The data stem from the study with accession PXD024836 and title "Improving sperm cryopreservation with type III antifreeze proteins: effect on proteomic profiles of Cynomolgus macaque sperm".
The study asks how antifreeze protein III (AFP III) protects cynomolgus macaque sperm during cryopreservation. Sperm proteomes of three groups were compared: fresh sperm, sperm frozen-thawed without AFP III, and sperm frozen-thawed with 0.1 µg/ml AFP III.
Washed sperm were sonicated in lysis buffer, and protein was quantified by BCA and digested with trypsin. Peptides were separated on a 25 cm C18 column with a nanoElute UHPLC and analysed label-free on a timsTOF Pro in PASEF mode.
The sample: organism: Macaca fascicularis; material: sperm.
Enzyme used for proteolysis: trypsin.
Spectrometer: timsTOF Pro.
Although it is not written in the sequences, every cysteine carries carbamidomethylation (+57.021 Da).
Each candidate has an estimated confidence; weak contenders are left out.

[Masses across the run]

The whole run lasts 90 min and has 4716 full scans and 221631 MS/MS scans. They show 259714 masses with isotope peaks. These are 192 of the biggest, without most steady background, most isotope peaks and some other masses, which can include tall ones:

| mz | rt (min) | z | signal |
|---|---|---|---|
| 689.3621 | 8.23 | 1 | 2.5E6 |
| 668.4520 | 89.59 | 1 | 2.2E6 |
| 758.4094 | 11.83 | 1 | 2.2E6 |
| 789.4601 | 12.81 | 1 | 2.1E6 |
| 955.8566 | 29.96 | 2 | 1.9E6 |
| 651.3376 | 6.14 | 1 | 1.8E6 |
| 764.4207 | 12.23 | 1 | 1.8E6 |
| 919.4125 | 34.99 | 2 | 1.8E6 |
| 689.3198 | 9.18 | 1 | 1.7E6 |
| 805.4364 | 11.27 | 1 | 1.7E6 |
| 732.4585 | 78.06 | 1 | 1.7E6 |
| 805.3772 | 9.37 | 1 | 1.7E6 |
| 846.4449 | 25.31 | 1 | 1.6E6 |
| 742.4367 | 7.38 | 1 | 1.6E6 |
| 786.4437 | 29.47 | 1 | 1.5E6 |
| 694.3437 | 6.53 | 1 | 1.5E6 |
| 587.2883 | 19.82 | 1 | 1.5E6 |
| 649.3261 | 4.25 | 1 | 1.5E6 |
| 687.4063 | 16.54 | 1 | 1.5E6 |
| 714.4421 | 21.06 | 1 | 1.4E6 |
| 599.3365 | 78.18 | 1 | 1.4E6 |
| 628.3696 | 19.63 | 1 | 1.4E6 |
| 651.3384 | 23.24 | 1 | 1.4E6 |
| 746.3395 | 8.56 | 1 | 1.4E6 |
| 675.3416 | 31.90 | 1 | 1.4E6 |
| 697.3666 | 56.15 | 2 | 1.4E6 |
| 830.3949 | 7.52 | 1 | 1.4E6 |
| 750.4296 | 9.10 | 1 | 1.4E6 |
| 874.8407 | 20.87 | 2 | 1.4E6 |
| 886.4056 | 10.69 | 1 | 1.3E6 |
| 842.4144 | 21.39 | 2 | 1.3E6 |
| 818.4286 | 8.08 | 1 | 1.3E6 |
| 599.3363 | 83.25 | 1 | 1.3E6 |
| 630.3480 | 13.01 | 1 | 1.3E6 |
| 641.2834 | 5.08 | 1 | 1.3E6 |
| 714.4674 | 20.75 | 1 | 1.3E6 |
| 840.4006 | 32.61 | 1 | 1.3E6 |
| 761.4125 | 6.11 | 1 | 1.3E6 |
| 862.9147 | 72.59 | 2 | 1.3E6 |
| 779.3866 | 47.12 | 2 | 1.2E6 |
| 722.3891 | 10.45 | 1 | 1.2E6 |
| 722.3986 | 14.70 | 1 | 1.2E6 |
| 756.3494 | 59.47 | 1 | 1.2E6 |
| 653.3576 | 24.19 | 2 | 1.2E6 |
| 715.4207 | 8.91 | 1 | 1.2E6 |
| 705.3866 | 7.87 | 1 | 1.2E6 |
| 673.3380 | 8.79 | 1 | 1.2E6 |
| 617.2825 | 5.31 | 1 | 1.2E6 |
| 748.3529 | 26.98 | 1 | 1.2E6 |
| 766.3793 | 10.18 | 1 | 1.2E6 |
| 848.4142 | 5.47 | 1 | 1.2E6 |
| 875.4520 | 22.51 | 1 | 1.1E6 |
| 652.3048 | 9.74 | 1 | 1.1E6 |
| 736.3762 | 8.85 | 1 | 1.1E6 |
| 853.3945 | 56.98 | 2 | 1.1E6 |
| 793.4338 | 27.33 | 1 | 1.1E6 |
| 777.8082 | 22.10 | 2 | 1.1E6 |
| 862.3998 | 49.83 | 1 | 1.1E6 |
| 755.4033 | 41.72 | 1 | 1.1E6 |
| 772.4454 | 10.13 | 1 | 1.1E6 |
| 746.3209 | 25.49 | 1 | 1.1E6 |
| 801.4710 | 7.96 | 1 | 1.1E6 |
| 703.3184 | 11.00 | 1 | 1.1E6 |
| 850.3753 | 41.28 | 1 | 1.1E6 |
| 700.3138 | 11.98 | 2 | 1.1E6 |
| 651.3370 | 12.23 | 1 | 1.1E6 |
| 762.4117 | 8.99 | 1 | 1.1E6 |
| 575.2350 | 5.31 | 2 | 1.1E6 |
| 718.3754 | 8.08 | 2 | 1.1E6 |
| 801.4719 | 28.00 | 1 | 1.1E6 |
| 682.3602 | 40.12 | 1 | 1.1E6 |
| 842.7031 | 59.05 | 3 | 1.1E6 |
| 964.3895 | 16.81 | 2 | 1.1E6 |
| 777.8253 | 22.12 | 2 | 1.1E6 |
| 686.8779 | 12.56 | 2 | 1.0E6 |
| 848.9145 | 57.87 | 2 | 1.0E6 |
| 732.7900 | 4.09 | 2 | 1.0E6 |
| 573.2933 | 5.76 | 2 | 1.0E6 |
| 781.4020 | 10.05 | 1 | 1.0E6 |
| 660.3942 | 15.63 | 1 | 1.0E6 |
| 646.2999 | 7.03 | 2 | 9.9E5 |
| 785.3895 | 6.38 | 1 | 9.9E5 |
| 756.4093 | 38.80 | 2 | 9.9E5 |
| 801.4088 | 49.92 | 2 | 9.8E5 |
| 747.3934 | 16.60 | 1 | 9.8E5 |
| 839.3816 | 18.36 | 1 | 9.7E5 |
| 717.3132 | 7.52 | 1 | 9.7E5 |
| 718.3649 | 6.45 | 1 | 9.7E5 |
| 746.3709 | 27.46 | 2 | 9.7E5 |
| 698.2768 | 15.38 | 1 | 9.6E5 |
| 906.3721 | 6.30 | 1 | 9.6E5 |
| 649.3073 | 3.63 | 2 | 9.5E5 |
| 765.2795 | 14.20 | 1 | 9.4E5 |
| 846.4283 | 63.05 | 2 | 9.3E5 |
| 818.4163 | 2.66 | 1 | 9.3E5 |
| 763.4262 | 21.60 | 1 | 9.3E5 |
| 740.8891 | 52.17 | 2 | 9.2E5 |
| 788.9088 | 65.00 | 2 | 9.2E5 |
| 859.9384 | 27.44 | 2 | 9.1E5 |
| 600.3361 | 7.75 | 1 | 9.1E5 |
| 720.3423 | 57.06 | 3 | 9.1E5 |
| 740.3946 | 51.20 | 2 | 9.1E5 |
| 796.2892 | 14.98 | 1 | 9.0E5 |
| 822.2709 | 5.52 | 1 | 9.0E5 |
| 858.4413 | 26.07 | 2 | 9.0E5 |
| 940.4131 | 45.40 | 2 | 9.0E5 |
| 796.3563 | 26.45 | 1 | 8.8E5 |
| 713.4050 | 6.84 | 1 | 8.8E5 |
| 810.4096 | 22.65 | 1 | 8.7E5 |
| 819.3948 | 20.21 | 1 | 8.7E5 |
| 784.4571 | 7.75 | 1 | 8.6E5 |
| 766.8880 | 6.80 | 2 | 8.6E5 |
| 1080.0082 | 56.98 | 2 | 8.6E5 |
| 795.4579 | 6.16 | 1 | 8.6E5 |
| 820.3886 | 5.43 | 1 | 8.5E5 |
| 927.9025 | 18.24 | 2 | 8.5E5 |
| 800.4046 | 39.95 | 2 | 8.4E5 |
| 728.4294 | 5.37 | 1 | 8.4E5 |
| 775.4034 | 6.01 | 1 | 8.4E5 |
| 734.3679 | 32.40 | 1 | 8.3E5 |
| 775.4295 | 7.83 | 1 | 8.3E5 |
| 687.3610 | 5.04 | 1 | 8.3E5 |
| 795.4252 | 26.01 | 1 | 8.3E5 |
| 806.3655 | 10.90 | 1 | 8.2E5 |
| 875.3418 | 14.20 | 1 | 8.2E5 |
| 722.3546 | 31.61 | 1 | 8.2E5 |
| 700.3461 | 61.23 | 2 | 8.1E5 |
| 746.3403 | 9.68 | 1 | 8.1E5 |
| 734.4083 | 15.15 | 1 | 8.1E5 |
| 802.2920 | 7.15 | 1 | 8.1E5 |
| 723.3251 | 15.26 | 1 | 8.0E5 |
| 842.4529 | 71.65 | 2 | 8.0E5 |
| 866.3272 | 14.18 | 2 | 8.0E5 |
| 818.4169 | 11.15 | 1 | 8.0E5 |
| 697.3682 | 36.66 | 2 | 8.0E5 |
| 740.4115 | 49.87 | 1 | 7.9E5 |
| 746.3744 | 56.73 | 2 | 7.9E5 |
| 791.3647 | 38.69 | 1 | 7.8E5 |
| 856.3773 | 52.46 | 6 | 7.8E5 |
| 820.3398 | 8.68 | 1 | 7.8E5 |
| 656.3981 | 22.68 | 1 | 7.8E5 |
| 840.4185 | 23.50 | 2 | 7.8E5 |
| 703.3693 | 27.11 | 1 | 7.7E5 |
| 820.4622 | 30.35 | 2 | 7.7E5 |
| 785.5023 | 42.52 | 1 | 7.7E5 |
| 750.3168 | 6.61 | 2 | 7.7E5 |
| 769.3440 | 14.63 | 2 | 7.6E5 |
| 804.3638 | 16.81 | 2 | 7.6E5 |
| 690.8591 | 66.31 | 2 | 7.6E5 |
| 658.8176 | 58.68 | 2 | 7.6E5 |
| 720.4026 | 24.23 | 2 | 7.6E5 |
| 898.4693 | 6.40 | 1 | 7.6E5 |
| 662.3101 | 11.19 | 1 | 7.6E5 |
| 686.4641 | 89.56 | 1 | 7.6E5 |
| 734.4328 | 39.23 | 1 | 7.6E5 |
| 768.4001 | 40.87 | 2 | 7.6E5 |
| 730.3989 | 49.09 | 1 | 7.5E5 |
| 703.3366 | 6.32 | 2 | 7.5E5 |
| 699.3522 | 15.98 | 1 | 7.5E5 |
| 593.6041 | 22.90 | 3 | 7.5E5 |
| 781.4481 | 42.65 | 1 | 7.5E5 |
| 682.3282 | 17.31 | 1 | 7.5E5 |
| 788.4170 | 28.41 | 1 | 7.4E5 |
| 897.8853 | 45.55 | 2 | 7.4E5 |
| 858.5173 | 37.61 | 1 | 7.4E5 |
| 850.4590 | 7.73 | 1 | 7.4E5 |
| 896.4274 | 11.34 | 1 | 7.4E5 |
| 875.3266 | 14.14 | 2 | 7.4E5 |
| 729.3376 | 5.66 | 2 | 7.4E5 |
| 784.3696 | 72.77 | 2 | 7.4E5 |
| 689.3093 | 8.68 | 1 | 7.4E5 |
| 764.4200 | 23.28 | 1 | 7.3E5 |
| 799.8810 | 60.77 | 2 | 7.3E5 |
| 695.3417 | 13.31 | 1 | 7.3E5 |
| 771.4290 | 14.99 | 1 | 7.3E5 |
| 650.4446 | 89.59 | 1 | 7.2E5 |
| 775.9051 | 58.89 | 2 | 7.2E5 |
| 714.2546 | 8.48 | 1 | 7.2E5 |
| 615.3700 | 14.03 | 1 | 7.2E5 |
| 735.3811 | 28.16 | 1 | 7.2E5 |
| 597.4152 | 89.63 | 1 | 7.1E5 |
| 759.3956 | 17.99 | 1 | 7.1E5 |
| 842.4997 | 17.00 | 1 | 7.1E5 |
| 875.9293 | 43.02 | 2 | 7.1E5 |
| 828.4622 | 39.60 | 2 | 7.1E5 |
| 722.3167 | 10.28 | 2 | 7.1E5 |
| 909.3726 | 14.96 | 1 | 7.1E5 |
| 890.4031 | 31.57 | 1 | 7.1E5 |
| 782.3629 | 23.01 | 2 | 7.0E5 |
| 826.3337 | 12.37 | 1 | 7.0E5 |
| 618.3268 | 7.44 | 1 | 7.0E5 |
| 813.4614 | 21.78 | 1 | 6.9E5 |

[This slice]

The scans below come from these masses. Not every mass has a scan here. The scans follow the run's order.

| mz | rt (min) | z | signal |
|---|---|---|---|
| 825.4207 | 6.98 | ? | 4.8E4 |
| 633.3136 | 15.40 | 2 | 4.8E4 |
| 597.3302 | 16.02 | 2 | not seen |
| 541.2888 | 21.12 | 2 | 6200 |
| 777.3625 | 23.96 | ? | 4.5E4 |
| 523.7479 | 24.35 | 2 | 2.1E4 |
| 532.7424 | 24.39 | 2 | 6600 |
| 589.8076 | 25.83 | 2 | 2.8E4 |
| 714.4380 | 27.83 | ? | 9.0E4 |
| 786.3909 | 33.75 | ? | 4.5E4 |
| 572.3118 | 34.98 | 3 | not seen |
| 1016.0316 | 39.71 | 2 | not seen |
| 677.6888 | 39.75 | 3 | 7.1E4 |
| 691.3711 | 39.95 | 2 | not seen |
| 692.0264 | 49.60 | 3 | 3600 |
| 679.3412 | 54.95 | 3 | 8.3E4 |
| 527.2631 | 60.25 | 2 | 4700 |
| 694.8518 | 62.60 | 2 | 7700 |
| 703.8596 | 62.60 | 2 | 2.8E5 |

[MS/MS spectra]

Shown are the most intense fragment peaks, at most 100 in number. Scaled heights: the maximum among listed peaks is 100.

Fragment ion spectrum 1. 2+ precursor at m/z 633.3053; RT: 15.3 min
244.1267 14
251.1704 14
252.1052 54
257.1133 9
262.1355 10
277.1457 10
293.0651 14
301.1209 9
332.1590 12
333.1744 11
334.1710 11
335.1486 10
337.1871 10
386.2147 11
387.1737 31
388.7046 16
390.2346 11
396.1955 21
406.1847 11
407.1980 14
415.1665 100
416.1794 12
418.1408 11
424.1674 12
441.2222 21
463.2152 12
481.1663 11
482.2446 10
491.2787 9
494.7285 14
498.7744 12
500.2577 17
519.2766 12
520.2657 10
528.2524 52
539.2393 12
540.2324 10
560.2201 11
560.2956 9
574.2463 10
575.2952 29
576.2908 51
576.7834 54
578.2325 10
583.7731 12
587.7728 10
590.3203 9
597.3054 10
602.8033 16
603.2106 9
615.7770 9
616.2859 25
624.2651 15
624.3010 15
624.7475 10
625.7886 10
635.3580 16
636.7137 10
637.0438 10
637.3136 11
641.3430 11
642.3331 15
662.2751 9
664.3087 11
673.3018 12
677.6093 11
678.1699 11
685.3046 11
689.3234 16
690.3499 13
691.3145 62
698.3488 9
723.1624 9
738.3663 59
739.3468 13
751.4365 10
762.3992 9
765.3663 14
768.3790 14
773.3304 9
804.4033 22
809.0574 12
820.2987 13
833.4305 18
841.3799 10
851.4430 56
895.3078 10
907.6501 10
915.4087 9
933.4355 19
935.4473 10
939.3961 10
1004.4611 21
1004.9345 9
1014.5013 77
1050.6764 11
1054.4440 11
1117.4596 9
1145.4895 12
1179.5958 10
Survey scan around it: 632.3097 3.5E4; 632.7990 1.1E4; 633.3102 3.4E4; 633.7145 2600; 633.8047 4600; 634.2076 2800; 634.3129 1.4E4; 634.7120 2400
Interpreted peaks: 244.1267 is y2-H2O, 252.1052 is b3, 262.1355 is y2, 333.1744 is y3, 387.1737 is a4, 390.2346 is int. IYL, 415.1665 is b4, 500.2577 is a5, 519.2766 is int. IYLE, 528.2524 is b5, 575.2952 is y5, 576.2908 is y9++, 624.3010 is precursor-H2O++, 673.3018 is b6-H2O, 691.3145 is b6, 738.3663 is y6, 804.4033 is b7, 833.4305 is y7-H2O, 851.4430 is y7, 933.4355 is b8, 1004.4611 is b9, 1014.5013 is y8
Peptide matches:
1. GGHYIYLEADK | 99%

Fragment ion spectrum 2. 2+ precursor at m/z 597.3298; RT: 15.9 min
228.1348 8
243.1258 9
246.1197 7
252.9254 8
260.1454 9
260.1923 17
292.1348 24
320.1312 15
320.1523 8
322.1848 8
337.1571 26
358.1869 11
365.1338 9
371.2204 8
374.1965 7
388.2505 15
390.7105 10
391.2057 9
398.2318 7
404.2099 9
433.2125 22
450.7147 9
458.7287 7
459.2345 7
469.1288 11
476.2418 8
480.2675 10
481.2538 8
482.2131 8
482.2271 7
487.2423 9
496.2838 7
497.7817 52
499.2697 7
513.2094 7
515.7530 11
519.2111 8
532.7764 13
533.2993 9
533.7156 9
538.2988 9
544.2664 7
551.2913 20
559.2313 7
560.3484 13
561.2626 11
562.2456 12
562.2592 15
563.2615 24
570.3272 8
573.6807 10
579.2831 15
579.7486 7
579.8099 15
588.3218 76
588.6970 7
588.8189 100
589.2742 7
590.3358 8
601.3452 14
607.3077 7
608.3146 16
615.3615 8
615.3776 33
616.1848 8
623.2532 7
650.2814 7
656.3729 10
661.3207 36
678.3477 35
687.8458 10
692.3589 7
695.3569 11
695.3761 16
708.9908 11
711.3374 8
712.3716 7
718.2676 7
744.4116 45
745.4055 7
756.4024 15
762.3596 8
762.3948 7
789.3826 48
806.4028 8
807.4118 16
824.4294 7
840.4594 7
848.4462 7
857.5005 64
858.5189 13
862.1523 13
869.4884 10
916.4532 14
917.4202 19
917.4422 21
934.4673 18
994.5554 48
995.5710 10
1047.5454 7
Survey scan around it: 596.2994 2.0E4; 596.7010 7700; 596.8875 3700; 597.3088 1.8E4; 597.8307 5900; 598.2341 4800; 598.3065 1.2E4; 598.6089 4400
Interpreted peaks: 260.1923 is y2, 320.1312 is b3-NH3, 322.1848 is int. AHL, 337.1571 is b3, 371.2204 is y3-NH3, 388.2505 is y3, 433.2125 is b4-NH3, 458.7287 is b8-H2O++, 459.2345 is b8-H2O++ isotope, 497.7817 is y8++, 533.2993 is y9++, 561.2626 is b5-H2O, 562.2592 is b5-NH3, 579.2831 is b5, 588.3218 is precursor-H2O++, 588.8189 is precursor-NH3++, 615.3776 is y5, 661.3207 is b6-NH3, 678.3477 is b6, 744.4116 is y6, 789.3826 is b7-NH3, 806.4028 is b7, 857.5005 is y7, 916.4532 is b8-H2O, 917.4422 is b8-NH3, 934.4673 is b8, 994.5554 is y8, 1047.5454 is b9
Peptide matches:
1. QAHLEVQQLK | 99%

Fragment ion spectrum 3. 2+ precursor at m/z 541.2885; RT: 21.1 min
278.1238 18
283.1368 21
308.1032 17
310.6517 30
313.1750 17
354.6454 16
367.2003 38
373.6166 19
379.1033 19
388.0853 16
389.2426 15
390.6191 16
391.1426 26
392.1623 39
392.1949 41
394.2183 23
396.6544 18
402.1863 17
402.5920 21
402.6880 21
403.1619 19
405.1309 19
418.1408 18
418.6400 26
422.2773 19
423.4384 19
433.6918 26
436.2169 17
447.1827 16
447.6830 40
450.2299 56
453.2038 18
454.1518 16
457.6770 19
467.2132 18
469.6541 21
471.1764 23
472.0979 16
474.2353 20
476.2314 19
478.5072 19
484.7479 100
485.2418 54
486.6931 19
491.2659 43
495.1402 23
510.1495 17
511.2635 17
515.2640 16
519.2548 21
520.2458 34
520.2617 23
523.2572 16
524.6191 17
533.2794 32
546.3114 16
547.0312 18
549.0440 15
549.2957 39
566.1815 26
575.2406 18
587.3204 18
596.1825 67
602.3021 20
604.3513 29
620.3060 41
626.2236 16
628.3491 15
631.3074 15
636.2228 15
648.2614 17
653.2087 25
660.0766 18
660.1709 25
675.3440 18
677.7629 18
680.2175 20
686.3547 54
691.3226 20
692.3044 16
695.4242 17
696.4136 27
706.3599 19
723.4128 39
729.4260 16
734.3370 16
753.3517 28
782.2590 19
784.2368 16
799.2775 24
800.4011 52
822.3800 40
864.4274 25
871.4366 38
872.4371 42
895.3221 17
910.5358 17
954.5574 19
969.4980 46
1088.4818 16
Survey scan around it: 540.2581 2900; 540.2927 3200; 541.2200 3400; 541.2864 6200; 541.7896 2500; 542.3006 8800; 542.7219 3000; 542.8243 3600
Interpreted peaks: 283.1368 is int. PAN, 367.2003 is b7++, 392.1949 is y7-NH3++, 436.2169 is y8++, 450.2299 is y4, 476.2314 is y9-NH3++, 484.7479 is y9++, 515.2640 is b5-H2O, 533.2794 is b5, 549.2957 is y5, 620.3060 is int. PANHVT, 686.3547 is y6, 800.4011 is y7, 864.4274 is b8, 871.4366 is y8, 872.4371 is y8 isotope
Peptide matches:
1. LPANHVTMAK | 99%

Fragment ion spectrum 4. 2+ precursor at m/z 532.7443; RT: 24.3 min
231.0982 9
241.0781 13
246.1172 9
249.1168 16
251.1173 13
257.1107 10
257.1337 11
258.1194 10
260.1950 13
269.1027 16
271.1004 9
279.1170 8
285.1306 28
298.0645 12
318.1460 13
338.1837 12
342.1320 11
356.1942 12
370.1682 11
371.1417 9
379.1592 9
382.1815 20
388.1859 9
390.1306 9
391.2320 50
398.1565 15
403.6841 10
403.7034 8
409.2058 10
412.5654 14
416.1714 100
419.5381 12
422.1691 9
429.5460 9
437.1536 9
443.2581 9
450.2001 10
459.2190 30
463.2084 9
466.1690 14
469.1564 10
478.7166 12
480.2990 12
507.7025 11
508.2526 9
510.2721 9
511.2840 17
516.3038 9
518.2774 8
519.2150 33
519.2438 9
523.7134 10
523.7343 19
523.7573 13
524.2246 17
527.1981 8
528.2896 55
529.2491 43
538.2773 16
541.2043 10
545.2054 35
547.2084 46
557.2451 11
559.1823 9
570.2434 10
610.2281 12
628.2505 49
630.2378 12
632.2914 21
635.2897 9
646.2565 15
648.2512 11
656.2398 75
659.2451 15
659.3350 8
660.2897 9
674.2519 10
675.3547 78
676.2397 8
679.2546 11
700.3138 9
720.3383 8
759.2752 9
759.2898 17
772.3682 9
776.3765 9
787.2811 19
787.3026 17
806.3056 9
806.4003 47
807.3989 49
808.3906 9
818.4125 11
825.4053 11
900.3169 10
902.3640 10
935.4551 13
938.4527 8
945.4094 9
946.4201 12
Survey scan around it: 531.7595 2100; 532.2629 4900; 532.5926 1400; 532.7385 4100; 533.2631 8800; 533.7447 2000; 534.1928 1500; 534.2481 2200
Interpreted peaks: 231.0982 is a2, 241.0781 is b2-H2O, 260.1950 is y2, 338.1837 is y5++, 390.1306 is b3, 391.2320 is y3, 403.7034 is y6++, 416.1714 is int. MFH, 459.2190 is y7-H2O++, 523.7343 is precursor-H2O++, 524.2246 is precursor-NH3++, 528.2896 is y4, 547.2084 is int. MFHM, 646.2565 is a5, 656.2398 is b5-H2O, 674.2519 is b5, 675.3547 is y5, 787.2811 is b6-H2O, 806.4003 is y6, 935.4551 is y7
Peptide matches:
1. EEMFHMLK | 90%

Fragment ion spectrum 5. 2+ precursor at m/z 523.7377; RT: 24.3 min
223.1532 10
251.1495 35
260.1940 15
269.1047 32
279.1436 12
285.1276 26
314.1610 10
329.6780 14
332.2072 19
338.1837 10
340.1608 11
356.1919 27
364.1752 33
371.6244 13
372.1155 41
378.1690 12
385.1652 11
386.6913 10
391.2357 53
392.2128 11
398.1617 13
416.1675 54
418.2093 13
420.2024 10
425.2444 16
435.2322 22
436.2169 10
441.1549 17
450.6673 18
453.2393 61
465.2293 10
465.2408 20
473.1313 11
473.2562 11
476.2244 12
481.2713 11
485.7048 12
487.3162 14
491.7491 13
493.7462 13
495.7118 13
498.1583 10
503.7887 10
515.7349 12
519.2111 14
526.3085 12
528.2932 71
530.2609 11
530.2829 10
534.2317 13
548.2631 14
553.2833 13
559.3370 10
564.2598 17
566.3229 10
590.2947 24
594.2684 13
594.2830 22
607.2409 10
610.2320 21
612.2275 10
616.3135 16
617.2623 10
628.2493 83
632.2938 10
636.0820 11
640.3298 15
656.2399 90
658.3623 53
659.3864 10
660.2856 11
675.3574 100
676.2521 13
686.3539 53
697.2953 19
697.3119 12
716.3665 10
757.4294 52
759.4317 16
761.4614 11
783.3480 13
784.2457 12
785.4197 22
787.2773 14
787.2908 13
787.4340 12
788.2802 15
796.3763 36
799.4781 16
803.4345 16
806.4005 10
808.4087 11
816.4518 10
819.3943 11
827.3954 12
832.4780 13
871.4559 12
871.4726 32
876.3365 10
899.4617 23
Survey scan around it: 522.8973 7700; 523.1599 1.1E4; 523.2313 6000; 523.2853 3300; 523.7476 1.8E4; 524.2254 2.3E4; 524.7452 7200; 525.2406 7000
Interpreted peaks: 260.1940 is y2, 329.6780 is y5-NH3++, 338.1837 is y5++, 372.1155 is b3, 391.2357 is y3, 528.2932 is y4, 628.2493 is a5, 656.2399 is b5, 675.3574 is y5, 787.2908 is b6, 806.4005 is y6
Peptide matches:
1. E[Dehydrated]EMFHMLK | 50%
2. EE[Dehydrated]MFHMLK | 40%
The site of the modification is ambiguous.

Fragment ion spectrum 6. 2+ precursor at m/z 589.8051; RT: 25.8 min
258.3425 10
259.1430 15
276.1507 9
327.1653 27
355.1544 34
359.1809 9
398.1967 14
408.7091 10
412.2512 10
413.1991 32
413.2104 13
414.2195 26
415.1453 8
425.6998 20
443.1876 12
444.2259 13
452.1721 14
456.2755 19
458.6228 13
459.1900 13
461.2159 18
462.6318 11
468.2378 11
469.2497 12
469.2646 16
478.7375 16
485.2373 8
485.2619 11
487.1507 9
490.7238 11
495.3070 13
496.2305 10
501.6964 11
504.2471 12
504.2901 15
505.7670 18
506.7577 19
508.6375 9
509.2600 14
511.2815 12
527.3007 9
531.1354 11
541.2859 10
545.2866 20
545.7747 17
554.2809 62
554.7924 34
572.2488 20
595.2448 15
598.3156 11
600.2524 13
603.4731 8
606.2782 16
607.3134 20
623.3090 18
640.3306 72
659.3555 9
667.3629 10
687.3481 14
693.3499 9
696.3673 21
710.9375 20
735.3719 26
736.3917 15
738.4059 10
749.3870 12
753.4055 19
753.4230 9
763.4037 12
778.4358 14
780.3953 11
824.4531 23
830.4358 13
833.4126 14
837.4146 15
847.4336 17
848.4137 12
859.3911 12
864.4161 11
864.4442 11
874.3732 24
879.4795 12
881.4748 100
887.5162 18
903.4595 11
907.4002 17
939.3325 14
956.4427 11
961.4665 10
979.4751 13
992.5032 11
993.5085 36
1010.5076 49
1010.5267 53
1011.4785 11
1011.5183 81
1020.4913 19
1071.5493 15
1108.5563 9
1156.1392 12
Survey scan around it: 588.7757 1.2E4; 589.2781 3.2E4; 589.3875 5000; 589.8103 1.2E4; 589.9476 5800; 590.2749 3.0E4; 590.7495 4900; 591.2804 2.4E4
Interpreted peaks: 276.1507 is y2, 327.1653 is a4, 355.1544 is b4, 412.2512 is int. ALNI, 413.2104 is y3, 468.2378 is int. PEGAL, 505.7670 is y9++, 509.2600 is y4-NH3, 545.2866 is y10-H2O++, 545.7747 is y10-NH3++, 554.2809 is y10++, 623.3090 is y5-NH3, 640.3306 is y5, 736.3917 is y6-NH3, 749.3870 is b8-NH3, 753.4230 is y6, 824.4531 is y7, 864.4442 is y8-NH3, 881.4748 is y8, 903.4595 is b9, 992.5032 is y9-H2O, 993.5085 is y9-NH3, 1010.5267 is y9
Peptide matches:
1. APEGALNIHEK | 99%

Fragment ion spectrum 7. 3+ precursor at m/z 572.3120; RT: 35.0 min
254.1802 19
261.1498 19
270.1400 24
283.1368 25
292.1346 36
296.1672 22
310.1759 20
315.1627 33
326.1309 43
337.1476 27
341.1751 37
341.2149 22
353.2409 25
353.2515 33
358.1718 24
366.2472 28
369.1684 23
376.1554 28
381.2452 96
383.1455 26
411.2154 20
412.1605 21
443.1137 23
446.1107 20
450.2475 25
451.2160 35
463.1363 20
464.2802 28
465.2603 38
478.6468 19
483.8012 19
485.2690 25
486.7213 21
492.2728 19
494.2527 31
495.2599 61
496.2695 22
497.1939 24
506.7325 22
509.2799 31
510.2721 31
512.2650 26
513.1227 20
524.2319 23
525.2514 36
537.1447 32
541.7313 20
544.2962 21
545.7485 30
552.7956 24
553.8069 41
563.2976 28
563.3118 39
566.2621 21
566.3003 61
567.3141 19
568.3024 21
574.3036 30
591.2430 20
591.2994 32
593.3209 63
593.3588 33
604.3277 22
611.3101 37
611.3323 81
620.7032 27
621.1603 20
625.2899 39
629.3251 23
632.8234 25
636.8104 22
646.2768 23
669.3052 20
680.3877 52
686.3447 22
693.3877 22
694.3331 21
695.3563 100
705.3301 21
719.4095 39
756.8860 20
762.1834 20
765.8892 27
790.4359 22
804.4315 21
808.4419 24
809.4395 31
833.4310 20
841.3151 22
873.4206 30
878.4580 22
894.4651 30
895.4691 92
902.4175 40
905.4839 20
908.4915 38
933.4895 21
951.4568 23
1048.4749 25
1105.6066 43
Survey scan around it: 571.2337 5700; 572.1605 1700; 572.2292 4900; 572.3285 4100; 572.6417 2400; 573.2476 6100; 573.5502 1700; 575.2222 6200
Interpreted peaks: 261.1498 is y2, 341.1751 is y3-NH3, 381.2452 is b4-H2O, 495.2599 is y4, 544.2962 is y10-NH3++, 552.7956 is y10++, 566.3003 is y5, 593.3209 is b6-H2O, 611.3323 is b6, 808.4419 is y15++, 894.4651 is y8, 908.4915 is b9
Peptide matches:
1. VLSVET[Dehydrated]PLSIQAHPNK | 15%
2. VLSVE[Dehydrated]TPLSIQAHPNK | 15%
3. VLS[Dehydrated]VETPLSIQAHPNK | 10%
The site of the modification is ambiguous.

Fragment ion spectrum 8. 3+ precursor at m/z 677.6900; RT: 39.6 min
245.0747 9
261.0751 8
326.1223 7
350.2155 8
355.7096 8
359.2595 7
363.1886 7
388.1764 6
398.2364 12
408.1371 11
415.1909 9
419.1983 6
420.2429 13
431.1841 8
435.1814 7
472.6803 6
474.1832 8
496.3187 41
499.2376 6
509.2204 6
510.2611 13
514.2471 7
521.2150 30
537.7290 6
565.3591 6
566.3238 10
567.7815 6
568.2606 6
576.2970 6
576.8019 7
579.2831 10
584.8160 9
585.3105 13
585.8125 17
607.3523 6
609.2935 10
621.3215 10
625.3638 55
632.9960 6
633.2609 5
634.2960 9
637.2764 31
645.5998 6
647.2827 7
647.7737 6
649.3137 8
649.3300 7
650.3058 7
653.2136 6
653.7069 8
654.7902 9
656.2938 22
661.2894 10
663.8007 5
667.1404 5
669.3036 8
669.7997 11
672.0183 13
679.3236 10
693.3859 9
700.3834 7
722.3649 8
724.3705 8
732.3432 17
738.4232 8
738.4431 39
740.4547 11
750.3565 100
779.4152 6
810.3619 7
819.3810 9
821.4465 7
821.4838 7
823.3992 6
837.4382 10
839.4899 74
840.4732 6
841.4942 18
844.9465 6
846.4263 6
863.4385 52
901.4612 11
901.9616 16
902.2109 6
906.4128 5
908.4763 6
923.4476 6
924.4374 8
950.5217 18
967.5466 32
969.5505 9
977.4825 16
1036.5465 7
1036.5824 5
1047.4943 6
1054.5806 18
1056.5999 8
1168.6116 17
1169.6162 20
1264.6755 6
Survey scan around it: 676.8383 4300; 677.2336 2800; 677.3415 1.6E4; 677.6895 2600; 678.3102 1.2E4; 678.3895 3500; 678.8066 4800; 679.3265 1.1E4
Interpreted peaks: 245.0747 is int. DE, 350.2155 is int. HIV, 359.2595 is y3, 408.1371 is int. DEY, 420.2429 is y7++, 431.1841 is int. NSQT, 496.3187 is y4, 521.2150 is int. DEYL, 576.2970 is y10-NH3++, 576.8019 is y10-NH3++ isotope, 584.8160 is y10++, 607.3523 is y5-H2O, 625.3638 is y5, 637.2764 is b5, 672.0183 is precursor-NH3+++, 722.3649 is a6, 732.3432 is b6-H2O, 738.4431 is y6, 750.3565 is b6, 821.4838 is y7-H2O, 839.4899 is y7, 863.4385 is b7, 901.4612 is y15++, 901.9616 is y15++ isotope, 950.5217 is y8-NH3, 967.5466 is y8, 977.4825 is b8, 1047.4943 is b9-NH3, 1054.5806 is y9, 1168.6116 is y10, 1169.6162 is y10 isotope, 1264.6755 is y11-NH3
Peptide matches:
1. TKDEYLINSQTIEHIVK | 99%

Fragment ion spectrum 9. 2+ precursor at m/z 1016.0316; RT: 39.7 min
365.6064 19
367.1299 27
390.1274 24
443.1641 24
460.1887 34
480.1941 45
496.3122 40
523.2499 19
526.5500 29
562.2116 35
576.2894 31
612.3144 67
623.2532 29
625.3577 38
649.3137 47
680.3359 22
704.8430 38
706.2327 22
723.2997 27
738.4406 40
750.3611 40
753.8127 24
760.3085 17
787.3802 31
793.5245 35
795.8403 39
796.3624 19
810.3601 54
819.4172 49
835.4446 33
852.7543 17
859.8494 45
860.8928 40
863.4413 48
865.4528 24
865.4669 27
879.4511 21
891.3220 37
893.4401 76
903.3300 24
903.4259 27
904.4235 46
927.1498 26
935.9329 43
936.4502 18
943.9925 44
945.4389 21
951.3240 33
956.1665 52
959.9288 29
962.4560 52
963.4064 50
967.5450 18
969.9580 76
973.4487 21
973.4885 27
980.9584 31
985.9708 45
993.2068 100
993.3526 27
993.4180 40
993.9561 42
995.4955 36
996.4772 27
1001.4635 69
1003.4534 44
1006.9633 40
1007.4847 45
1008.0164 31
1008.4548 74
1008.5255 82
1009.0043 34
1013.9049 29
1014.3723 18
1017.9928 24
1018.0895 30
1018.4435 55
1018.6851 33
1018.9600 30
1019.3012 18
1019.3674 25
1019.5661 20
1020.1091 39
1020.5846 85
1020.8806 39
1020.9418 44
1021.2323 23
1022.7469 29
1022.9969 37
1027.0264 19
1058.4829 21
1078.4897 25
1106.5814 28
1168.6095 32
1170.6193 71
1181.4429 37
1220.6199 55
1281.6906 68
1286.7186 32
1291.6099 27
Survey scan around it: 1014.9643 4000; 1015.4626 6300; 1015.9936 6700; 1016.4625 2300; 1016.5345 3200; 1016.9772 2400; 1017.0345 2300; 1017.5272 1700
The same neutral mass as scan 8, at another charge and at about the same time. Recurring here: that scan's b6, b7, y4, y5, y6, y8 and y10.
Interpreted peaks: 496.3122 is y4, 576.2894 is y10-NH3++, 625.3577 is y5, 738.4406 is y6, 750.3611 is b6, 835.4446 is y14-NH3++, 863.4413 is b7, 893.4401 is b15++, 967.5450 is y8, 1168.6095 is y10, 1281.6906 is y11
Peptide matches:
1. TKDEYLINSQTIEHIVK | 90%

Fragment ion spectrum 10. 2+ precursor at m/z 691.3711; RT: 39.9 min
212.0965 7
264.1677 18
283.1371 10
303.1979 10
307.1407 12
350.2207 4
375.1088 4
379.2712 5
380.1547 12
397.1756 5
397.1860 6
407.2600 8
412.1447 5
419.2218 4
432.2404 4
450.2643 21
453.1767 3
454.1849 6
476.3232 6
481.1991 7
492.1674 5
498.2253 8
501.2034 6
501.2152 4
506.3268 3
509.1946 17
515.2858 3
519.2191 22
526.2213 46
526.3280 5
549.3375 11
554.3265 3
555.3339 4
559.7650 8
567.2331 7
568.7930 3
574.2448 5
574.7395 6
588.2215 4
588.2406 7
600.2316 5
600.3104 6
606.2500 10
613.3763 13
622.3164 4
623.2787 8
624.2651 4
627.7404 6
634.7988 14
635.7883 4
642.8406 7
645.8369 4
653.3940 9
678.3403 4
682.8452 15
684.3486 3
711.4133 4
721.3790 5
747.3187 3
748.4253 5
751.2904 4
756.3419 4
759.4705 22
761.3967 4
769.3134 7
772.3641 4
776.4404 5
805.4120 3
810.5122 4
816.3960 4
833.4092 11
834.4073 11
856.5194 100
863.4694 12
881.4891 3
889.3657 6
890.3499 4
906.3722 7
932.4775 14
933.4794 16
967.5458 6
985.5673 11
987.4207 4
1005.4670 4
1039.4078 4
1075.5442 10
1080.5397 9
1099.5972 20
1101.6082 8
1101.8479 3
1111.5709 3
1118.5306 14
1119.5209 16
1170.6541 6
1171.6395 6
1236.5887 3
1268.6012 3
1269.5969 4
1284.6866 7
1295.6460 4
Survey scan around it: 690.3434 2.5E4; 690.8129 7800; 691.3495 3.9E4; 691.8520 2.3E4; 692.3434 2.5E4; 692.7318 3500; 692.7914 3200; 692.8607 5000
Interpreted peaks: 283.1371 is b3, 303.1979 is y3, 380.1547 is b4-NH3, 397.1860 is b4, 407.2600 is int. PPLV, 450.2643 is y4, 498.2253 is a5, 509.1946 is b5-NH3, 526.2213 is b5, 549.3375 is y5, 554.3265 is int. PPLVF, 606.2500 is b6-NH3, 623.2787 is b6, 642.8406 is y12++, 653.3940 is int. PPLVFV, 759.4705 is y7, 805.4120 is a8, 816.3960 is b8-NH3, 833.4092 is b8, 834.4073 is b8 isotope, 856.5194 is y8, 932.4775 is b9, 933.4794 is b9 isotope, 967.5458 is y9-H2O, 985.5673 is y9, 1099.5972 is y10, 1170.6541 is y11, 1284.6866 is y12
Peptide matches:
1. PNANEPPLVFVGK | 99%

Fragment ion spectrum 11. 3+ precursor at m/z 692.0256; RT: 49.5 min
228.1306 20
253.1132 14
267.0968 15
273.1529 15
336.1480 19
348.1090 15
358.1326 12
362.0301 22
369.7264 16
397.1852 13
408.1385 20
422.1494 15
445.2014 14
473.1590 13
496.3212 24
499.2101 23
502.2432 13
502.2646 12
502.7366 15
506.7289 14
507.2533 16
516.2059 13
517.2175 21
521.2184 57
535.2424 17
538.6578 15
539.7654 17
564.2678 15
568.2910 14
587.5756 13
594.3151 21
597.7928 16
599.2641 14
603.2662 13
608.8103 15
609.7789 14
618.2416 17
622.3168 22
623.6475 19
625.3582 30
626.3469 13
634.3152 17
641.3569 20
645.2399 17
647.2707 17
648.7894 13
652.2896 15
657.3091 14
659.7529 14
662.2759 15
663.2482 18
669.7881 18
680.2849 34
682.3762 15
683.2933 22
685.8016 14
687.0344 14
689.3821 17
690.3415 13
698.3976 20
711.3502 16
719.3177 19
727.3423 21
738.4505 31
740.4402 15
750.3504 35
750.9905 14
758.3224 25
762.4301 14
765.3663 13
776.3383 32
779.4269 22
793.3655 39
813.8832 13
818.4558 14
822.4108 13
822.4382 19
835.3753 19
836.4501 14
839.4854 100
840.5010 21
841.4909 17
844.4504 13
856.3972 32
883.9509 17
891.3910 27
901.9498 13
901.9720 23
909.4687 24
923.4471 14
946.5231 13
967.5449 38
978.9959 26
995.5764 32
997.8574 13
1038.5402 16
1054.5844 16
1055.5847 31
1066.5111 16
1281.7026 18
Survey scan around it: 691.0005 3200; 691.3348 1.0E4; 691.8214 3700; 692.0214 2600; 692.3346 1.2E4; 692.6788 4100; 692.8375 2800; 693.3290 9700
Interpreted peaks: 273.1529 is b2, 369.7264 is y6++, 397.1852 is b6++, 408.1385 is int. DEY, 496.3212 is y4, 499.2101 is b4-H2O, 502.2432 is b8-NH3++, 517.2175 is b4, 521.2184 is int. DEYL, 609.7789 is b10-NH3++, 625.3582 is y5, 641.3569 is y11++, 652.2896 is a5, 662.2759 is b5-H2O, 663.2482 is b5-NH3, 680.2849 is b5, 689.3821 is y12-NH3++, 738.4505 is y6, 765.3663 is a6, 776.3383 is b6-NH3, 779.4269 is y13++, 793.3655 is b6, 839.4854 is y7, 967.5449 is y8, 1054.5844 is y9, 1281.7026 is y11
Peptide matches:
1. TK[Carbamyl]DEYLINSQTIEHIVK | 45%
2. [Carbamyl]-TKDEYLINSQTIEHIVK | 40%
The site of the modification is ambiguous.

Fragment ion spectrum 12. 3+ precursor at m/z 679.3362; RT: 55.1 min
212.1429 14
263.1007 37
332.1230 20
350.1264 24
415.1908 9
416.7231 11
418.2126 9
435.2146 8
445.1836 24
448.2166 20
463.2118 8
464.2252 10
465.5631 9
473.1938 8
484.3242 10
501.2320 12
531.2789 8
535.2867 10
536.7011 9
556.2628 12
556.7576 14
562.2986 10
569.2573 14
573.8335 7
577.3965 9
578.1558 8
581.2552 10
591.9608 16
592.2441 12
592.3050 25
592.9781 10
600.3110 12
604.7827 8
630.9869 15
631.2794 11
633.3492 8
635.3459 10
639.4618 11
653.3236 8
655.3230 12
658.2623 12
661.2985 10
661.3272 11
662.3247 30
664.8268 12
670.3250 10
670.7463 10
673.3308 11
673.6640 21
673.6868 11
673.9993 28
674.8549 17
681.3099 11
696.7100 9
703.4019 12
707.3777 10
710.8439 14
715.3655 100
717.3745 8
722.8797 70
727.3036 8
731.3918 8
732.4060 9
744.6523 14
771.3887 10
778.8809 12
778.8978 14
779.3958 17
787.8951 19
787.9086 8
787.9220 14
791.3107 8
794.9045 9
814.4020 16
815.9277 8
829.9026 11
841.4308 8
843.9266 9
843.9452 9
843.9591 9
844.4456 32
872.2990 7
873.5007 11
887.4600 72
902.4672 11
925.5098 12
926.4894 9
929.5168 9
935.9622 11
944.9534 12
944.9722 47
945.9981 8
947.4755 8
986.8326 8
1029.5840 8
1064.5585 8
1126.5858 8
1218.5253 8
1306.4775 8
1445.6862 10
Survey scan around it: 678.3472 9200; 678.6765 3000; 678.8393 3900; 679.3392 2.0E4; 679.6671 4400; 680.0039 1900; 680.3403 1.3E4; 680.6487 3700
Interpreted peaks: 263.1007 is b2, 332.1230 is b3-H2O, 350.1264 is b3, 448.2166 is y3, 463.2118 is b4, 556.2628 is b9++, 600.3110 is y5-H2O, 604.7827 is b10++, 661.3272 is b11++, 673.3308 is precursor-H2O+++, 673.6640 is precursor-NH3+++, 673.9993 is precursor-NH3+++ isotope, 715.3655 is y6, 722.8797 is y12++, 778.8978 is y13-NH3++, 779.3958 is y13-NH3++ isotope, 794.9045 is b14++, 843.9452 is y14++, 887.4600 is y15++, 925.5098 is y8, 935.9622 is y16-H2O++, 944.9722 is y16++
Peptide matches:
1. FDSLEPHREPLPGIWDK | 99%

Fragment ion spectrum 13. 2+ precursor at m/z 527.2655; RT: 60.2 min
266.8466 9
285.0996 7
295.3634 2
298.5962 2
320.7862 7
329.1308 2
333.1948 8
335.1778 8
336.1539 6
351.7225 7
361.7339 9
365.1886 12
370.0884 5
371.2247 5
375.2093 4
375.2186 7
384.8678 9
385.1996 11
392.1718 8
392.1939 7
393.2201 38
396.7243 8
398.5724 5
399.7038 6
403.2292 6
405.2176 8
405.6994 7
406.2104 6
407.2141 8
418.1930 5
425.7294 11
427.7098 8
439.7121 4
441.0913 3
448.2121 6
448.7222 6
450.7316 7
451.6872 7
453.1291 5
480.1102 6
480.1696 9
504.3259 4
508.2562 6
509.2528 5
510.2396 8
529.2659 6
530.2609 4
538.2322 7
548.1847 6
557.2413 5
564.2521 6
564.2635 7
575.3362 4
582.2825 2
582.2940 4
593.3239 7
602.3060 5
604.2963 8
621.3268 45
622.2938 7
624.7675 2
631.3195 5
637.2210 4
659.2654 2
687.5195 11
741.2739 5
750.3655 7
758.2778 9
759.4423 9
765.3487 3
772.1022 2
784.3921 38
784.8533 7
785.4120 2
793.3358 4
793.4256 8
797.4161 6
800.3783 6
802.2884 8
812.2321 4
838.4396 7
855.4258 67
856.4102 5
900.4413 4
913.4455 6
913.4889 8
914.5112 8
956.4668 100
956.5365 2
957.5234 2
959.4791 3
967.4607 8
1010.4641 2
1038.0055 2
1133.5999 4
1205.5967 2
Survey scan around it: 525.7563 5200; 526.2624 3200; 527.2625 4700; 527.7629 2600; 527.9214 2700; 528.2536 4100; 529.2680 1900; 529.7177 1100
Interpreted peaks: 336.1539 is int. TAY, 375.2093 is y3-H2O, 393.2201 is y3, 604.2963 is y5-NH3, 621.3268 is y5, 784.3921 is y6, 855.4258 is y7, 956.4668 is y8
Peptide matches:
1. PTAYIDFAR | 99%

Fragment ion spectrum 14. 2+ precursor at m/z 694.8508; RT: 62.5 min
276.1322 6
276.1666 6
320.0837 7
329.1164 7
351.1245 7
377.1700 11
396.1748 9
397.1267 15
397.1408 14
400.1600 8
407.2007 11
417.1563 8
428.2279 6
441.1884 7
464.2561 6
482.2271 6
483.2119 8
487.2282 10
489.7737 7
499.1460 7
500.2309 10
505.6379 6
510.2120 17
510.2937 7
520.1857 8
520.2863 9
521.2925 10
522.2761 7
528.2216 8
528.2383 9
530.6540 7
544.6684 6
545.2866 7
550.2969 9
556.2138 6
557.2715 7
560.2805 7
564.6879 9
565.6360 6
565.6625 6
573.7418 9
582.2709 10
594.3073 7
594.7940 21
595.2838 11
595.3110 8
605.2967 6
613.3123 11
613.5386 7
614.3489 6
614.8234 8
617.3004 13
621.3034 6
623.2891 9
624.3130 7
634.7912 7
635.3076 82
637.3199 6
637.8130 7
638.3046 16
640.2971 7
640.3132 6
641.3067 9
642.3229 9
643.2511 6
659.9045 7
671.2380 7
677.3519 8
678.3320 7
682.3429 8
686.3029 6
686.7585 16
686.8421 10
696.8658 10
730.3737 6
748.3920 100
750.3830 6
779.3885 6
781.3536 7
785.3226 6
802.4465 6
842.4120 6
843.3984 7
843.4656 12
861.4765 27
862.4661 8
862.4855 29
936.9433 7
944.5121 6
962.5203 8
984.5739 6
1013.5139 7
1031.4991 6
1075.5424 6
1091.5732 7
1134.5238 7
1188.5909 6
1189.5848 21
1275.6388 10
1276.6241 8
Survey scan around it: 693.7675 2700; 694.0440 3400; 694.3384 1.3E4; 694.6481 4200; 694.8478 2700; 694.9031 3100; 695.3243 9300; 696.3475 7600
Interpreted peaks: 276.1666 is y2, 407.2007 is y3, 500.2309 is a5, 510.2120 is b5-H2O, 520.2863 is y4, 528.2383 is b5, 594.7940 is y10++, 613.3123 is a6, 617.3004 is y5-H2O, 623.2891 is b6-H2O, 635.3076 is y5, 638.3046 is y11++, 641.3067 is b6, 730.3737 is y6-H2O, 748.3920 is y6, 843.4656 is y7-H2O, 861.4765 is y7, 862.4855 is y7 isotope, 944.5121 is y8-H2O, 962.5203 is y8, 1091.5732 is y9, 1188.5909 is y10, 1275.6388 is y11
Peptide matches:
1. LSD[Dehydrated]ETLIDIMTR | 60%
2. LSDE[Dehydrated]TLIDIMTR | 10%
3. LSDET[Dehydrated]LIDIMTR | 10%
4. LS[Dehydrated]DETLIDIMTR | 5%
The site of the modification is ambiguous.

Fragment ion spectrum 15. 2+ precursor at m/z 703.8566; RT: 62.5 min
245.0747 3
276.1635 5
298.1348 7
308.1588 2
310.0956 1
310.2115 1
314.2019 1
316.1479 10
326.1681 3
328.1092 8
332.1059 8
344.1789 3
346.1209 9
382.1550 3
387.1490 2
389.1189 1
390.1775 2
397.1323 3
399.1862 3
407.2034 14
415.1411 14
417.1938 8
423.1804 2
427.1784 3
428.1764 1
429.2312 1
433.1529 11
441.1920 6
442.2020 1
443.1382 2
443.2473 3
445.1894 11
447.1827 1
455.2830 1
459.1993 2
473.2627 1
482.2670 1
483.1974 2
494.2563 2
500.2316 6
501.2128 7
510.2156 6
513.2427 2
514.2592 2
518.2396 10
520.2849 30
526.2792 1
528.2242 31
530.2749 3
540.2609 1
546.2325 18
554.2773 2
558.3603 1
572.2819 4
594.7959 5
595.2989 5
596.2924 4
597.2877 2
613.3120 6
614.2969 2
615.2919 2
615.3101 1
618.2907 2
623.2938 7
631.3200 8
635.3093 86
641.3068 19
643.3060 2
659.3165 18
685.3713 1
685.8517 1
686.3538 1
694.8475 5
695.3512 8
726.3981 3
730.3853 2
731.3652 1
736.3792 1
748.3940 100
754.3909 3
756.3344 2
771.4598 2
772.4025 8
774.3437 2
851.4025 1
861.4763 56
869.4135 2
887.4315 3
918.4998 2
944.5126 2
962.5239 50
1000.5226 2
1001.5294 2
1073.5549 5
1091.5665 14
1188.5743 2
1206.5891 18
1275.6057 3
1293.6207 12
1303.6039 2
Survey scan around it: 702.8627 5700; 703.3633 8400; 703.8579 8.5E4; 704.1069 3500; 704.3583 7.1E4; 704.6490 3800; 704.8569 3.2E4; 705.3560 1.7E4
Interpreted peaks: 245.0747 is int. DE, 276.1635 is y2, 298.1348 is b3-H2O, 316.1479 is b3, 326.1681 is int. ETL-H2O, 328.1092 is int. DET-H2O, 332.1059 is int. SDE, 344.1789 is int. ETL, 346.1209 is int. DET, 390.1775 is y3-NH3, 407.2034 is y3, 417.1938 is a4, 427.1784 is b4-H2O, 433.1529 is int. SDET, 443.2473 is int. TLID, 445.1894 is b4, 455.2830 is int. LIDI, 518.2396 is a5, 520.2849 is y4, 528.2242 is b5-H2O, 546.2325 is b5, 594.7959 is y10-H2O++, 595.2989 is y10-H2O++ isotope, 618.2907 is y5-NH3, 631.3200 is a6, 635.3093 is y5, 641.3068 is b6-H2O, 659.3165 is b6, 694.8475 is precursor-H2O++, 695.3512 is precursor-NH3++, 730.3853 is y6-H2O, 731.3652 is y6-NH3, 748.3940 is y6, 754.3909 is b7-H2O, 772.4025 is b7, 861.4763 is y7, 869.4135 is b8-H2O, 887.4315 is b8, 944.5126 is y8-H2O, 962.5239 is y8, 1073.5549 is y9-H2O, 1091.5665 is y9, 1188.5743 is y10-H2O, 1206.5891 is y10, 1275.6057 is y11-H2O, 1293.6207 is y11
Peptide matches:
1. LSDETLIDIMTR | 99%

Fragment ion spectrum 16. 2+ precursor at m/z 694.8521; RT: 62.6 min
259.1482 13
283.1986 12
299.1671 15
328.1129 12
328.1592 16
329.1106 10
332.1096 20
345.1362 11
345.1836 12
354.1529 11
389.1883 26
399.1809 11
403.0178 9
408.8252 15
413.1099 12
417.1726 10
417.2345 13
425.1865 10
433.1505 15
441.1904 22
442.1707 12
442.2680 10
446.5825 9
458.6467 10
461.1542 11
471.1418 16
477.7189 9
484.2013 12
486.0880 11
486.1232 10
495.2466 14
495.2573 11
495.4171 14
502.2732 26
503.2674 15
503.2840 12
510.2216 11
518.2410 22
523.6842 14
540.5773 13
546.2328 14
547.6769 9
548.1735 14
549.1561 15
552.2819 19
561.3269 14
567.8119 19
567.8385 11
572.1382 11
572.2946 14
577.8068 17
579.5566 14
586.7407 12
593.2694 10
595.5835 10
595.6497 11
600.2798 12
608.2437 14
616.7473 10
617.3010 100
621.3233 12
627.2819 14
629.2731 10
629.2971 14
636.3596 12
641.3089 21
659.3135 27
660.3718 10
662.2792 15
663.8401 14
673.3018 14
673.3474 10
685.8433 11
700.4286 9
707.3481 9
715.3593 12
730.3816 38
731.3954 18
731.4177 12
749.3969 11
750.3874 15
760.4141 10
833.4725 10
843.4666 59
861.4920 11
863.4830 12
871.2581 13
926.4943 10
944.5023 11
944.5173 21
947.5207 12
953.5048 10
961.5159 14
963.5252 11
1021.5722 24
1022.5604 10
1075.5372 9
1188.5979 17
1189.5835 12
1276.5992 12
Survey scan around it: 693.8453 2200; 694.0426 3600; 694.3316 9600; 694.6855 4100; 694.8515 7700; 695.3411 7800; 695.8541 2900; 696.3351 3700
Compared with scan 15, this peptide measures about 18.01 Da lighter. Shared peaks include scan 15's b5 and b6. Moved by the same mass: scan 15's y3 to 389.1883, y4 to 502.2732, y5 to 617.3010, y6 to 730.3816, y7 to 843.4666.
Interpreted peaks: 389.1883 is y3, 433.1505 is int. SDET, 502.2732 is y4, 518.2410 is a5, 546.2328 is b5, 600.2798 is y5-NH3, 617.3010 is y5, 629.2971 is y11-H2O++, 641.3089 is b6-H2O, 659.3135 is b6, 685.8433 is precursor-H2O++, 730.3816 is y6, 843.4666 is y7, 926.4943 is y8-H2O, 944.5173 is y8
Peptide matches:
1. LSDETLIDIMT[Dehydrated]R | 85%

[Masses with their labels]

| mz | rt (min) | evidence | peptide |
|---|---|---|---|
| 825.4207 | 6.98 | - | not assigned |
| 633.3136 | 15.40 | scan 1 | GGHYIYLEADK |
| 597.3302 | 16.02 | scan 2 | QAHLEVQQLK |
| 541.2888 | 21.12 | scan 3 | LPANHVTMAK |
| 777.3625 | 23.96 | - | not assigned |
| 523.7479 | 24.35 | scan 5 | E[Dehydrated]EMFHMLK (site uncertain) |
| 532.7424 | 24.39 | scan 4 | EEMFHMLK |
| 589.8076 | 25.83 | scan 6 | APEGALNIHEK |
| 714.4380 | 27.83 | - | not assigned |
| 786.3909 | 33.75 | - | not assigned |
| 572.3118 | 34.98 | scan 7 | VLSVET[Dehydrated]PLSIQAHPNK (only a guess) |
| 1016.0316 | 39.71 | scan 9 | TKDEYLINSQTIEHIVK |
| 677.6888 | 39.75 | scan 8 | TKDEYLINSQTIEHIVK |
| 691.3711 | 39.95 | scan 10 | PNANEPPLVFVGK |
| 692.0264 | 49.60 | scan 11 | TK[Carbamyl]DEYLINSQTIEHIVK (site uncertain) |
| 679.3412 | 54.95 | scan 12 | FDSLEPHREPLPGIWDK |
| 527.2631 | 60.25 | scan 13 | PTAYIDFAR |
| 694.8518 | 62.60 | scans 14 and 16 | LSDETLIDIMT[Dehydrated]R |
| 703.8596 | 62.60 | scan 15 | LSDETLIDIMTR |